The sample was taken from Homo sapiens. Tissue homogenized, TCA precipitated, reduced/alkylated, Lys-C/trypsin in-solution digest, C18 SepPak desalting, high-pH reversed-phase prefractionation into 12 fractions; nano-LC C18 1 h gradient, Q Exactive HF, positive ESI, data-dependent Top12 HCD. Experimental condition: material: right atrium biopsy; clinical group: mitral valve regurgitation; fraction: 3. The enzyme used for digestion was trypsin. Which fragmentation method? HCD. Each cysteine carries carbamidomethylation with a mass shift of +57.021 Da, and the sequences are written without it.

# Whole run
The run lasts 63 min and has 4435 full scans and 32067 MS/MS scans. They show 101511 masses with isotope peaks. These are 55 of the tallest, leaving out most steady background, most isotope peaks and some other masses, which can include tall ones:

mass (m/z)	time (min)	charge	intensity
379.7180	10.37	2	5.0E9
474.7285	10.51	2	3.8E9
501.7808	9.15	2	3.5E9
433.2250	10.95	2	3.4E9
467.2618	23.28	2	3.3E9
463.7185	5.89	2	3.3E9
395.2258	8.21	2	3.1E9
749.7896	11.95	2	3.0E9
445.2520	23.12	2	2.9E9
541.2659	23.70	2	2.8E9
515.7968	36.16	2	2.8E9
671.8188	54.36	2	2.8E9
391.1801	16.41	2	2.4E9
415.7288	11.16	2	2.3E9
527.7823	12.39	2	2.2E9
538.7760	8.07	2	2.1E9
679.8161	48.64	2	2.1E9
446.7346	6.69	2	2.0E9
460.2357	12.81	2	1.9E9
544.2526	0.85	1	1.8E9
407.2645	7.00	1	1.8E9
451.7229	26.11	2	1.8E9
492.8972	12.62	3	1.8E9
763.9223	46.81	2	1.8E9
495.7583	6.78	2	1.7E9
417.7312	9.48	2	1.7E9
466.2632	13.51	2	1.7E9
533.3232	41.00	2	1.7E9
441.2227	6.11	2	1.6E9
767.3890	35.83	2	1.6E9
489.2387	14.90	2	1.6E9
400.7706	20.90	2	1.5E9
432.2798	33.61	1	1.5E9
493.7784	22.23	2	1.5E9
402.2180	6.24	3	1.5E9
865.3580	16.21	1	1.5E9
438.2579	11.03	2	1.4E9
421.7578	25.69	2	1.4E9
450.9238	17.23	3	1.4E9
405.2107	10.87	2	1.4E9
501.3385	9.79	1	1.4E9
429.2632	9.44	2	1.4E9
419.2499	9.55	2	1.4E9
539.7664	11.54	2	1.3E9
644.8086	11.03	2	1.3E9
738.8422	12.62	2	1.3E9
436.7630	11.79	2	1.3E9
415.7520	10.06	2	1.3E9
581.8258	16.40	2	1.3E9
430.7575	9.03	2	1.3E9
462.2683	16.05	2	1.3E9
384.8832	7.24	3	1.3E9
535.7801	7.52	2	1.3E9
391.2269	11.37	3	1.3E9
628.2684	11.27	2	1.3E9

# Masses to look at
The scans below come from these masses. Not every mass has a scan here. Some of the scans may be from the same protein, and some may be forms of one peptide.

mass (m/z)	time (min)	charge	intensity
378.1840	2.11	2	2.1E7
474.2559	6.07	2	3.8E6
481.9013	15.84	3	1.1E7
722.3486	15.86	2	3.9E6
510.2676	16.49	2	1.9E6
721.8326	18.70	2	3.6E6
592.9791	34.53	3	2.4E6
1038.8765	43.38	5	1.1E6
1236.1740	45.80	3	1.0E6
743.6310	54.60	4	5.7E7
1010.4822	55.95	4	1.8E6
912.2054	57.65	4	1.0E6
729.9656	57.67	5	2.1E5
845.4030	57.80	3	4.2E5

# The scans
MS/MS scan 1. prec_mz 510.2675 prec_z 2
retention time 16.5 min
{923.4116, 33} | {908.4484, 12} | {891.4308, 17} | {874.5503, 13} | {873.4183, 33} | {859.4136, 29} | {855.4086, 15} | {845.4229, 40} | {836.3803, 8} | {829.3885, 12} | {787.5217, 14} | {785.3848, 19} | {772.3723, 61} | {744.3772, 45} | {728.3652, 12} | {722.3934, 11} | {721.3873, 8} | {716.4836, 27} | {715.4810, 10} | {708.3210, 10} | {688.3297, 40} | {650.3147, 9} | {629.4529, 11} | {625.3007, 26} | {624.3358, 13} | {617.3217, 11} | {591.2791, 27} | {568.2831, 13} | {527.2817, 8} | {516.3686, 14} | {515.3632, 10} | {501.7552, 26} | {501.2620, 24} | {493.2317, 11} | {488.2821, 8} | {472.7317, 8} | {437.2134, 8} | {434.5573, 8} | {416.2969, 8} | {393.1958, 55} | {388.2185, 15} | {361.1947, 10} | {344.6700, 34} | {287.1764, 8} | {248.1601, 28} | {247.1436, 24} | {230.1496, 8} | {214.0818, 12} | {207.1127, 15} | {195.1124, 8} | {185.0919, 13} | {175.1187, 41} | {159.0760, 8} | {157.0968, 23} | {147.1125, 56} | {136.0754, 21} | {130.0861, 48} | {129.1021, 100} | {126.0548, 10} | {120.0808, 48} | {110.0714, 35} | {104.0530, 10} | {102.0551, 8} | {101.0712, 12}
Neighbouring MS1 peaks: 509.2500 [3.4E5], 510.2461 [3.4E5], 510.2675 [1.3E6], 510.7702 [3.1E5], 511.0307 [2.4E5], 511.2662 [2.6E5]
Peak identities:
147.1125 y1+
248.1601 y2+
722.3934 y6+
568.2831 b5+
625.3007 b6+
772.3723 b7+
873.4183 b8+
437.2134 b8++
129.1021 y1-H2O+
130.0861 y1-NH3+
230.1496 y2-H2O+
855.4086 b8-H2O+
744.3772 a7+
845.4229 a8+
501.2620 parent-H2O++
501.7552 parent-NH3++
361.1947 internal RGF
101.0712 imm(Q)
120.0808 imm(F)
Proposed peptide: (pyro)-QSVNRGFTK (prob. 98%)

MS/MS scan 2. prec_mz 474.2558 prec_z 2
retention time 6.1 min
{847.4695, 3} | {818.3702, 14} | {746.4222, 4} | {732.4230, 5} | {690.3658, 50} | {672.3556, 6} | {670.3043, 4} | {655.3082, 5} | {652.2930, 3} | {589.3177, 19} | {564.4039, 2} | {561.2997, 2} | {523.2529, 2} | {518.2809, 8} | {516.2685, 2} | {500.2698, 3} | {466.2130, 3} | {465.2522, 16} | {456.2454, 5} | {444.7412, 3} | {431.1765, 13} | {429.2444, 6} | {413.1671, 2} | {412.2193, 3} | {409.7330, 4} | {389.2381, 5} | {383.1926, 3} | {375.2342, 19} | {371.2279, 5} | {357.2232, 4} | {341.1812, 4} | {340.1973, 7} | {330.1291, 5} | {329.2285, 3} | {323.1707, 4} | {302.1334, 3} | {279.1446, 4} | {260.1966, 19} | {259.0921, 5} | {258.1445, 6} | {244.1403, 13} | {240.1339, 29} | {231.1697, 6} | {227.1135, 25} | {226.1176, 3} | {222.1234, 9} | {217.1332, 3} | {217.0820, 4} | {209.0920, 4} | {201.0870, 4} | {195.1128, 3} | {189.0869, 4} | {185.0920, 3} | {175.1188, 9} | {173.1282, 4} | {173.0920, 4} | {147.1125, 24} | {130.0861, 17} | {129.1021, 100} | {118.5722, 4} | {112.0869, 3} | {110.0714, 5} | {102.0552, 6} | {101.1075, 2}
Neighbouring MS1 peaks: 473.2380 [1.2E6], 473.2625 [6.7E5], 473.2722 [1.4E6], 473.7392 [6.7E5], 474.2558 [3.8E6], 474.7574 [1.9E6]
Peak identities:
147.1125 y1+
260.1966 y2+
389.2381 y3+
518.2809 y4+
589.3177 y5+
690.3658 y6+
409.7330 y7++
258.1445 b2+
129.1021 y1-H2O+
130.0861 y1-NH3+
371.2279 y3-H2O+
500.2698 y4-H2O+
672.3556 y6-H2O+
240.1339 b2-H2O+
341.1812 b3-H2O+
412.2193 b4-H2O+
670.3043 b6-H2O+
102.0552 a1+
465.2522 parent-H2O++
302.1334 internal TAE
330.1291 internal AEE
431.1765 internal TAEE
101.1075 imm(K)
Proposed peptide: EKTAEEIK (prob. 99%)

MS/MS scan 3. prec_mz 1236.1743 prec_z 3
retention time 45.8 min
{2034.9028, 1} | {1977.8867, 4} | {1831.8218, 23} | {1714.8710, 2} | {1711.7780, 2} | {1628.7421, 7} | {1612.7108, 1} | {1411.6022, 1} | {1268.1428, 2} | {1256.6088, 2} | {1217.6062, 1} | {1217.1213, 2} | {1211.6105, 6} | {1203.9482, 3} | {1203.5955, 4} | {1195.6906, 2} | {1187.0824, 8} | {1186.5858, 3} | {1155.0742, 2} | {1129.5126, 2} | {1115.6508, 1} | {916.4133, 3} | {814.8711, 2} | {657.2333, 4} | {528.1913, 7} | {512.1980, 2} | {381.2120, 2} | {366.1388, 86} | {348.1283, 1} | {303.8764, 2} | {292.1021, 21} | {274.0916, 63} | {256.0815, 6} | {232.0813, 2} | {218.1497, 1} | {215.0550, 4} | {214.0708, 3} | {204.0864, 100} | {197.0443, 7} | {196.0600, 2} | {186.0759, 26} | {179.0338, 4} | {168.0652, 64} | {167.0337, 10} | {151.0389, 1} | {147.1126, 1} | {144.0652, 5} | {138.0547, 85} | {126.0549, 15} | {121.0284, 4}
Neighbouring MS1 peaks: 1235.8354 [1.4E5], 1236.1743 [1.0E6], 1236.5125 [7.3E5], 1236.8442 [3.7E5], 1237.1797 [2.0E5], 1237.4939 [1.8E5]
Peak identities:
147.1126 y1+
218.1497 y2+
381.2120 y3+
1411.6022 b12+
138.0547 oxonium HexNAc fragment
144.0652 oxonium HexNAc fragment
168.0652 oxonium HexNAc-2H2O
186.0759 oxonium HexNAc-H2O
204.0864 oxonium HexNAc
366.1388 oxonium HexHexNAc
512.1980 oxonium HexHexNAcFuc
528.1913 oxonium Hex2HexNAc
814.8711 Y0++
916.4133 Y1++
1628.7421 Y0+
1831.8218 Y1+
1977.8867 Y1+Fuc+
2034.9028 Y2+
Proposed peptide: VDLEDFENNTAYAK, glycosylated (about 2077 Da of glycan, composition uncertain), taking the precursor as the M+1 isotope peak (prob. 90%)

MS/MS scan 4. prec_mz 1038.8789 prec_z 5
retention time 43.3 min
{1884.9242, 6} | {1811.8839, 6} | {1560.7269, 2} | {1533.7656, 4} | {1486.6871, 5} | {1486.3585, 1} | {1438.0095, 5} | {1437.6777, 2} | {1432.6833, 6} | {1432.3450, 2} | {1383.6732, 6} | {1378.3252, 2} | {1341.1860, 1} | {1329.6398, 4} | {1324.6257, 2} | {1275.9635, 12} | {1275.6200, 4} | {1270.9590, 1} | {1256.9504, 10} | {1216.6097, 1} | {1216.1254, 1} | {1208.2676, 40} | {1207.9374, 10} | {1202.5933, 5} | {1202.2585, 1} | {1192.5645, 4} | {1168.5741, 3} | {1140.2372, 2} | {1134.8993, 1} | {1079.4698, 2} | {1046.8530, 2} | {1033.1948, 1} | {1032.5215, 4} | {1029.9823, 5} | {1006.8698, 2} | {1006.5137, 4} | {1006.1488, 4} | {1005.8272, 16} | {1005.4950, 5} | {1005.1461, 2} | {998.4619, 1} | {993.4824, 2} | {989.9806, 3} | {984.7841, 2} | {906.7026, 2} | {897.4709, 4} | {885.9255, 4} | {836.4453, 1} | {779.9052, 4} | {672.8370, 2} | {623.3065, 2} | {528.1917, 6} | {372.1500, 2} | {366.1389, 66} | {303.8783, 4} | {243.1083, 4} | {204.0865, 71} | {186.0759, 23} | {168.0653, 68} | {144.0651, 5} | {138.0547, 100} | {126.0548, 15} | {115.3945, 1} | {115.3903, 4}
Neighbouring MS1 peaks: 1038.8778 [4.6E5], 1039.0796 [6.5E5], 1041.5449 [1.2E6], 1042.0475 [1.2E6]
Peak identities: no assignments
Proposed peptide: not identified

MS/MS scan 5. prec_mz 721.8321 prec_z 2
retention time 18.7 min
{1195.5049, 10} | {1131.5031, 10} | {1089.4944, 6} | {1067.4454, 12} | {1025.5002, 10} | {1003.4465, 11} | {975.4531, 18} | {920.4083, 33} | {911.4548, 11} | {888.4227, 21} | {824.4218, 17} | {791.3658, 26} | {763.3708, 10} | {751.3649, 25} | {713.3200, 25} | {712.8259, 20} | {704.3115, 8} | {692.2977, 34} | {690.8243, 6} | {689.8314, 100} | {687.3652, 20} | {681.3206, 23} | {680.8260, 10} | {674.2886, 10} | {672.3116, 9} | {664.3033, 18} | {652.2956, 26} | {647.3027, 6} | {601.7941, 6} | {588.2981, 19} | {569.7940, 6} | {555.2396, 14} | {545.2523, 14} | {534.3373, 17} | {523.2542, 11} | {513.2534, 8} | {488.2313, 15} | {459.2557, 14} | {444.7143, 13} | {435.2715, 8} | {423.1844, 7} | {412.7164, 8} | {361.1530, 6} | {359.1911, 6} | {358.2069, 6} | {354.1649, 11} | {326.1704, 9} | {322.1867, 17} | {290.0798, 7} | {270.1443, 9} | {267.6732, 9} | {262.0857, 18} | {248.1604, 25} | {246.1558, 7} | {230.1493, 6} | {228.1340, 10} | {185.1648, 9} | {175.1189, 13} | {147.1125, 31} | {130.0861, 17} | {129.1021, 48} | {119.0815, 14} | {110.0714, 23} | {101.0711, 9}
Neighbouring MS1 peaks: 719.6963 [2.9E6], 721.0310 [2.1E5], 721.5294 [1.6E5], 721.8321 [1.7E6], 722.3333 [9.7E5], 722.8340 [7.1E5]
Peak identities:
147.1125 y1+
248.1604 y2+
523.2542 y4+
652.2956 y5+
751.3649 y6+
888.4227 y7+
444.7143 y7++
975.4531 y8+
488.2313 y8++
1089.4944 y9+
545.2523 y9++
601.7941 y10++
354.1649 b3+
555.2396 b5+
692.2977 b6+
791.3658 b7+
920.4083 b8+
1067.4454 b9+
1195.5049 b10+
129.1021 y1-H2O+
130.0861 y1-NH3+
230.1493 y2-H2O+
358.2069 y3-H2O+
359.1911 y3-NH3+
459.2557 y4-CH4SO+
588.2981 y5-CH4SO+
687.3652 y6-CH4SO+
824.4218 y7-CH4SO+
412.7164 y7-CH4SO++
911.4548 y8-CH4SO+
1025.5002 y9-CH4SO+
513.2534 y9-CH4SO++
569.7940 y10-CH4SO++
674.2886 b6-H2O+
1003.4465 b9-CH4SO+
1131.5031 b10-CH4SO+
326.1704 a3+
664.3033 a6+
763.3708 a7+
689.8314 parent-CH4SO++
712.8259 parent-H2O++
713.3200 parent-NH3++
228.1340 internal IN
101.0711 imm(Q)
110.0714 imm(H)
Proposed peptide: (pyro)-QEINSHVEM(ox)QTK (prob. 99%)

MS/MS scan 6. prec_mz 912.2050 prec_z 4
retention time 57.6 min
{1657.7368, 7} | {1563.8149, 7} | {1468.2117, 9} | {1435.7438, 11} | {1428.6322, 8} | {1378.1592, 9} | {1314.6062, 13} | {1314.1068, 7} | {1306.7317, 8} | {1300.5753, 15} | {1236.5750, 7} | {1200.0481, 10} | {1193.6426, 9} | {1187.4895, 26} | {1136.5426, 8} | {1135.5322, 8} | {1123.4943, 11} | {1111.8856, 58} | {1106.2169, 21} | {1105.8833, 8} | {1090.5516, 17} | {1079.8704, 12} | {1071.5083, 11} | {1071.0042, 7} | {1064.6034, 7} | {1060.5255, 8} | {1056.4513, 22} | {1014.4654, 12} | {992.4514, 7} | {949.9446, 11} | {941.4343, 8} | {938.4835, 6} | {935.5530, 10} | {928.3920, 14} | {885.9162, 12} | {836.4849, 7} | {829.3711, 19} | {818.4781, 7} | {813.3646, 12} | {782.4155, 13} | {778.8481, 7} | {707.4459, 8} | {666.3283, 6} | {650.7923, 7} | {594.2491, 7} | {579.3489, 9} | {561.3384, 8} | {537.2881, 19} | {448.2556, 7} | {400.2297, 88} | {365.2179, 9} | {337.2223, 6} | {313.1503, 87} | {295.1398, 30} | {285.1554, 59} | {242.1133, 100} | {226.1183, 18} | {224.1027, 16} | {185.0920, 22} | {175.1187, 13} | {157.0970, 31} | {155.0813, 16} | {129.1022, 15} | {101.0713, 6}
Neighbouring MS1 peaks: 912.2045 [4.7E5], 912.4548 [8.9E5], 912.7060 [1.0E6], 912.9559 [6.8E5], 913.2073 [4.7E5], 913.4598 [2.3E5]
Peak identities:
175.1187 y1+
400.2297 y3+
537.2881 y4+
666.3283 y5+
813.3646 y6+
928.3920 y7+
1056.4513 y8+
1187.4895 y9+
594.2491 y9++
1300.5753 y10+
650.7923 y10++
1428.6322 y11+
778.8481 y12++
1657.7368 y13+
829.3711 y13++
885.9162 y14++
949.9446 y15++
1014.4654 y16++
1071.0042 y17++
1135.5322 y18++
1200.0481 y19++
1314.1068 y21++
1378.1592 y22++
1060.5255 y26+++
1111.8856 y28+++
185.0920 b2+
242.1133 b3+
313.1503 b4+
938.4835 b18++
992.4514 y8-CH4SO+
1123.4943 y9-CH4SO+
1236.5750 y10-CH4SO+
941.4343 y15-NH3++
224.1027 b3-H2O+
295.1398 b4-H2O+
157.0970 a2+
285.1554 a4+
155.0813 internal PG
226.1183 internal PQ
365.2179 internal PGPL
579.3489 internal PGPLTL
101.0713 imm(Q)
1071.5083 y17++ isotope
1314.6062 y21++ isotope
Proposed peptide: SPGAPGPLTLKEVEELEQLTQQLMQDM(ox)EHPQR (prob. 99%)

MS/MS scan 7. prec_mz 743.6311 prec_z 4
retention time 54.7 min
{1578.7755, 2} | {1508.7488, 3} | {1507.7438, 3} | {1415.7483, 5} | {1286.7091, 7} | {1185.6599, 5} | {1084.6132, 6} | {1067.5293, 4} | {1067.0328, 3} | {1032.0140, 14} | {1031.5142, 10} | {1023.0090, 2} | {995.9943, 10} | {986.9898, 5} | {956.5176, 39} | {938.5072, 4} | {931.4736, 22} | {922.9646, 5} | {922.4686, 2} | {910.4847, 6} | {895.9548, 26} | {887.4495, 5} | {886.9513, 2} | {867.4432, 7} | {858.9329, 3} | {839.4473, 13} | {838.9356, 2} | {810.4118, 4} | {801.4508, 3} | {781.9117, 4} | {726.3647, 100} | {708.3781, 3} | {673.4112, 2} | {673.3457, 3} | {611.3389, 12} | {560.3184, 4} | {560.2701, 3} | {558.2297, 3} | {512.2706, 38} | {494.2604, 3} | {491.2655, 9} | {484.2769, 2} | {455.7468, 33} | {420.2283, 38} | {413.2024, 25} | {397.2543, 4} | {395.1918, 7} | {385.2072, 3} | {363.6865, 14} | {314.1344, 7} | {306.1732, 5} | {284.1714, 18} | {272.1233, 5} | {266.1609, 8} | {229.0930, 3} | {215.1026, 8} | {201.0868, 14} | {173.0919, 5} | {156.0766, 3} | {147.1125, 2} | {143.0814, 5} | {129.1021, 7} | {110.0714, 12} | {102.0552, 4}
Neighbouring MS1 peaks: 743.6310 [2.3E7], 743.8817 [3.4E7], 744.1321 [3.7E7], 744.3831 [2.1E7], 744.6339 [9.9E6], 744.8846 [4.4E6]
Peak identities: no assignments
Proposed peptide: none found

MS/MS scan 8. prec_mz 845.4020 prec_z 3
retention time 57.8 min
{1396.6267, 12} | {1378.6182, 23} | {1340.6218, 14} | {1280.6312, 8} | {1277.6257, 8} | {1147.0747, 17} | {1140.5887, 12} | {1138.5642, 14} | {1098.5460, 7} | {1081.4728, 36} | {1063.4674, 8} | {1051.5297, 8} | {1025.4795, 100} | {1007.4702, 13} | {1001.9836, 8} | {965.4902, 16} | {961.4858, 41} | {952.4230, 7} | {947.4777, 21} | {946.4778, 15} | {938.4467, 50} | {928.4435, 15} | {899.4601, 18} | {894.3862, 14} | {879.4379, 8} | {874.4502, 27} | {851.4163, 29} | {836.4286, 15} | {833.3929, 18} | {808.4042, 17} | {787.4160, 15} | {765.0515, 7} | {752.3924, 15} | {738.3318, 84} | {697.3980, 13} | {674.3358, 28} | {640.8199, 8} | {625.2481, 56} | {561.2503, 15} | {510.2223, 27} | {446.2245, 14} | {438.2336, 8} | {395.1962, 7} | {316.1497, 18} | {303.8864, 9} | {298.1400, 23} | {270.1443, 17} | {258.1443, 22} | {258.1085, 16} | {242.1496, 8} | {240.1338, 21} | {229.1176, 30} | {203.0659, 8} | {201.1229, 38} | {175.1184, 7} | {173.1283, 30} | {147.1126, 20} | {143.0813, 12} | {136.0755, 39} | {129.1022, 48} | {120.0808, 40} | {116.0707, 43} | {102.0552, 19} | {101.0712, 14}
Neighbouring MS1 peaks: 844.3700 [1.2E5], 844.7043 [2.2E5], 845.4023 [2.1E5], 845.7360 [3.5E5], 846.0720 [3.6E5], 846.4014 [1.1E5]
Peak identities:
147.1126 y1+
395.1962 y3+
510.2223 y4+
625.2481 y5+
738.3318 y6+
851.4163 y7+
938.4467 y8+
1025.4795 y9+
1138.5642 y10+
1340.6218 y12+
258.1443 b2+
1081.4728 b9+
1396.6267 b12+
129.1022 y1-H2O+
116.0707 y2-NH3++
446.2245 y4-CH4SO+
561.2503 y5-CH4SO+
674.3358 y6-CH4SO+
787.4160 y7-CH4SO+
874.4502 y8-CH4SO+
961.4858 y9-CH4SO+
1007.4702 y9-H2O+
240.1338 b2-H2O+
1063.4674 b9-H2O+
1378.6182 b12-H2O+
102.0552 a1+
173.1283 internal SI-CO
201.1229 internal SI
203.0659 internal DS
229.1176 internal ID
298.1400 internal SID-H2O
316.1497 internal SID
Proposed peptide: EKVS(ph)SIDLEIDSLSSLLDDM(ox)TK (prob. 50%); or EKVSS(ph)IDLEIDSLSSLLDDM(ox)TK (prob. 45%)

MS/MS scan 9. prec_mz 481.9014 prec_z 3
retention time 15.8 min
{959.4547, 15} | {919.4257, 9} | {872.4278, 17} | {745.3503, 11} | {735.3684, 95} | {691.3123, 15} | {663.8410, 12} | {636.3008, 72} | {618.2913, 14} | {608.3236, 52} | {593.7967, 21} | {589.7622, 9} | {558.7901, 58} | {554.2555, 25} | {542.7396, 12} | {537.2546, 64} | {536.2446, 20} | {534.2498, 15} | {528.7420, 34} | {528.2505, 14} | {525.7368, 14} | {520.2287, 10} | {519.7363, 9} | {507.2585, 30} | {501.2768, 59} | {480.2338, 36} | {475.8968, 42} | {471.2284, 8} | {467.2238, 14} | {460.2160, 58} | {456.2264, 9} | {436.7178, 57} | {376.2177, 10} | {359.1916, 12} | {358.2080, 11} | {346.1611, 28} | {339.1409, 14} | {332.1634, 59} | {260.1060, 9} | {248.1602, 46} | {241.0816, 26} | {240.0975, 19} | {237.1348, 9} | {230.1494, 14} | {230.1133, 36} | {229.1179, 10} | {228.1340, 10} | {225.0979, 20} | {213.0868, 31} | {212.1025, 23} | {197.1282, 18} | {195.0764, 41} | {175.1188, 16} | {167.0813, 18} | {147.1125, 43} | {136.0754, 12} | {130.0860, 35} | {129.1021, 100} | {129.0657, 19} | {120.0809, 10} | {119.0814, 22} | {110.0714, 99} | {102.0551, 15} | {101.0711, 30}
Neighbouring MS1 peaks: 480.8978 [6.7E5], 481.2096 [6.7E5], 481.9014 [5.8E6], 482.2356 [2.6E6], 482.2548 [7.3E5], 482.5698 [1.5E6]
Peak identities:
147.1125 y1+
248.1602 y2+
376.2177 y3+
507.2585 y4+
636.3008 y5+
735.3684 y6+
872.4278 y7+
436.7178 y7++
959.4547 y8+
480.2338 y8++
537.2546 y9++
593.7967 y10++
129.1021 y1-H2O+
130.0860 y1-NH3+
230.1494 y2-H2O+
358.2080 y3-H2O+
359.1916 y3-NH3+
618.2913 y5-H2O+
471.2284 y8-H2O++
528.2505 y9-H2O++
528.7420 y9-NH3++
240.0975 b2-H2O+
241.0816 b2-NH3+
467.2238 b4-H2O+
554.2555 b5-H2O+
691.3123 b6-H2O+
346.1611 b6-H2O++
919.4257 b8-H2O+
460.2160 b8-H2O++
525.7368 b9-H2O++
589.7622 b10-H2O++
101.0711 a1+
230.1133 a2+
475.8968 parent-H2O+++
225.0979 internal SH
228.1340 internal IN
229.1179 internal VE
237.1348 internal HV
260.1060 internal MQ
339.1409 internal NSH
102.0551 imm(E)
110.0714 imm(H)
Proposed peptide: QEINSHVEMQTK (prob. 99%)

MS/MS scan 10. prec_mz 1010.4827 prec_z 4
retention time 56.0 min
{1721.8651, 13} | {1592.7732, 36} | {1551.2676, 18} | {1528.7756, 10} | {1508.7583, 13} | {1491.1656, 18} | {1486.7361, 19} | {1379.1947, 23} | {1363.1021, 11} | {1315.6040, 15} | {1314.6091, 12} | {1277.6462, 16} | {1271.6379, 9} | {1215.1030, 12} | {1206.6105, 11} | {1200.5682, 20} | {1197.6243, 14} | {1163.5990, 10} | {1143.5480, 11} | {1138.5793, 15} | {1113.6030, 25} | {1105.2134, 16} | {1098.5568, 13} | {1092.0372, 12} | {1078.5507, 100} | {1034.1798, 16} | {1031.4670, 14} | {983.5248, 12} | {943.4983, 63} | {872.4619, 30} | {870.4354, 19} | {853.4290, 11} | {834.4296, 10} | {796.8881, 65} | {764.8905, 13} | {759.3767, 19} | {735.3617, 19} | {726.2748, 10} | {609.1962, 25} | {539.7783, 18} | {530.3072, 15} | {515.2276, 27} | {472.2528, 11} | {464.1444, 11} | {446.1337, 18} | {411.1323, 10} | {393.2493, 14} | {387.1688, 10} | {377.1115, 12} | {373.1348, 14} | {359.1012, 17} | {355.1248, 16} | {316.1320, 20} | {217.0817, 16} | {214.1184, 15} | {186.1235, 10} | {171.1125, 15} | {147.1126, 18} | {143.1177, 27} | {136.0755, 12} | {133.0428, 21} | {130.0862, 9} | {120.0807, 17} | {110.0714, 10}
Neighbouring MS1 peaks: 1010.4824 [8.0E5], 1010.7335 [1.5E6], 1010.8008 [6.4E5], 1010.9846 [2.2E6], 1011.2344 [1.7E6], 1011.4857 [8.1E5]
Peak identities:
147.1126 y1+
735.3617 y6+
834.4296 y7+
1078.5507 y9+
539.7783 y9++
1206.6105 y10+
1277.6462 y11+
1592.7732 y14+
796.8881 y14++
853.4290 y15++
1215.1030 y22++
1271.6379 y23++
1379.1947 y26++
1034.1798 y29+++
1105.2134 y31+++
217.0817 b2+
377.1115 b3+
464.1444 b4+
726.2748 b6+
130.0862 y1-NH3+
1528.7756 y14-CH4SO+
764.8905 y14-CH4SO++
359.1012 b3-H2O+
446.1337 b4-H2O+
609.1962 b5-H2O+
143.1177 internal LG-CO
171.1125 internal LG
186.1235 internal VN-CO
214.1184 internal VN
316.1320 internal PAM(ox)
387.1688 internal PAM(ox)A
411.1323 internal CSY
472.2528 internal QPFV
515.2276 internal PAM(ox)AQ
110.0714 imm(H)
120.0807 imm(F)
133.0428 imm(C(cam))
136.0755 imm(Y)
Proposed peptide: DTCSYVNVEDVSGAISHLSLGEIPAM(ox)AQPFVSSEERK (prob. 90%)

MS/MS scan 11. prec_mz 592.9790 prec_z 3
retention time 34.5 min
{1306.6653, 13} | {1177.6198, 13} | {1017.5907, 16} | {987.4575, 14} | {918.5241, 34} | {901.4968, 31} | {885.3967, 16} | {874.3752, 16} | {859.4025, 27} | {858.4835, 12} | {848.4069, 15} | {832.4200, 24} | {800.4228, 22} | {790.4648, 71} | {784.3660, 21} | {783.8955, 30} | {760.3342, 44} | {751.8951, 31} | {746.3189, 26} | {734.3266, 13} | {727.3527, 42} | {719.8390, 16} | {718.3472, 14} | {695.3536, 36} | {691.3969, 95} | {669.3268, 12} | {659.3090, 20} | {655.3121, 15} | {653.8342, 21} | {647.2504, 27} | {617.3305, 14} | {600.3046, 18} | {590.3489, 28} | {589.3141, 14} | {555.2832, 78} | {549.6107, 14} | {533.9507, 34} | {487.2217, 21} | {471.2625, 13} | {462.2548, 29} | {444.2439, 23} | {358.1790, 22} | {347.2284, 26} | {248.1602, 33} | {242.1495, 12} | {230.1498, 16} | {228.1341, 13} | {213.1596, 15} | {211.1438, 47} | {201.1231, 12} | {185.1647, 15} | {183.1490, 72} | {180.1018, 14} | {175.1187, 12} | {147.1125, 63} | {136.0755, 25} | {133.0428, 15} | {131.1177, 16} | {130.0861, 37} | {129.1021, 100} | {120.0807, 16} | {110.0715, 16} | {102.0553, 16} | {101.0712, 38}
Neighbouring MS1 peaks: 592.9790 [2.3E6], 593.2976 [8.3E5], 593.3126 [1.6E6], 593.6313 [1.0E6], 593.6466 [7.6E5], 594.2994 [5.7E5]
Peak identities:
147.1125 y1+
248.1602 y2+
347.2284 y3+
462.2548 y4+
590.3489 y5+
691.3969 y6+
790.4648 y7+
918.5241 y8+
1017.5907 y9+
1177.6198 y10+
589.3141 y10++
1306.6653 y11+
653.8342 y11++
727.3527 y12++
783.8955 y13++
832.4200 y14++
555.2832 y14+++
211.1438 b2+
471.2625 b4+
600.3046 b5+
760.3342 b6+
859.4025 b7+
987.4575 b8+
129.1021 y1-H2O+
130.0861 y1-NH3+
230.1498 y2-H2O+
444.2439 y4-H2O+
901.4968 y8-NH3+
695.3536 y12-CH4SO++
718.3472 y12-H2O++
751.8951 y13-CH4SO++
800.4228 y14-CH4SO++
183.1490 a2+
201.1231 internal VT
228.1341 internal VQ
358.1790 internal PLM(ox)
487.2217 internal PLM(ox)E
647.2504 internal PLM(ox)EC
746.3189 internal PLM(ox)ECV
101.0712 imm(Q)
102.0553 imm(E)
133.0428 imm(C(cam))
Proposed peptide: LPLM(ox)ECVQVTKDVTK (prob. 99%)

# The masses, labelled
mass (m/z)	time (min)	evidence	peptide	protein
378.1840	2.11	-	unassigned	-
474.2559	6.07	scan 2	EKTAEEIK	ATPAF1
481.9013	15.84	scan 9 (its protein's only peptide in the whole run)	QEINSHVEMQTK	SERPINA7 (rests on one peptide)
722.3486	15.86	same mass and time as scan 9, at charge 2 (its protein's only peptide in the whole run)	QEINSHVEMQTK	SERPINA7 (rests on one peptide)
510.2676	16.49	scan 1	(pyro)-QSVNRGFTK	ATPAF1
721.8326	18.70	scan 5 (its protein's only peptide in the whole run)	(pyro)-QEINSHVEM(ox)QTK	SERPINA7 (rests on one peptide)
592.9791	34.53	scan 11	LPLM(ox)ECVQVTKDVTK	PFKM
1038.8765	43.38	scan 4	unassigned	-
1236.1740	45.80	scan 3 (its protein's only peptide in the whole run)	VDLEDFENNTAYAK carrying about 2077 Da of N-glycan of unsettled composition, taking the precursor as the M+1 isotope peak	MFAP4 (rests on one peptide)
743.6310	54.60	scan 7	unassigned	-
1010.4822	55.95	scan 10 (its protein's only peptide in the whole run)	DTCSYVNVEDVSGAISHLSLGEIPAM(ox)AQPFVSSEERK	GYG1 (rests on one peptide)
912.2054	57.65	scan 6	SPGAPGPLTLKEVEELEQLTQQLMQDM(ox)EHPQR	ZYX
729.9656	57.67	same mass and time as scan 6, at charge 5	SPGAPGPLTLKEVEELEQLTQQLMQDM(ox)EHPQR	ZYX
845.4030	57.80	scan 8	EKVS(ph)SIDLEIDSLSSLLDDM(ox)TK (site uncertain)	ZYX

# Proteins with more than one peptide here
- Scans 1 and 2: 2 peptides of ATP synthase mitochondrial F1 complex assembly factor 1 (ATPAF1, Q5TC12). These scans cover residues 132-140 and 155-162 of its 328 residues.
- Scans 6 and 8: 2 peptides of Zyxin (ZYX, Q15942). These scans cover residues 139-160 and 344-375 of its 572 residues.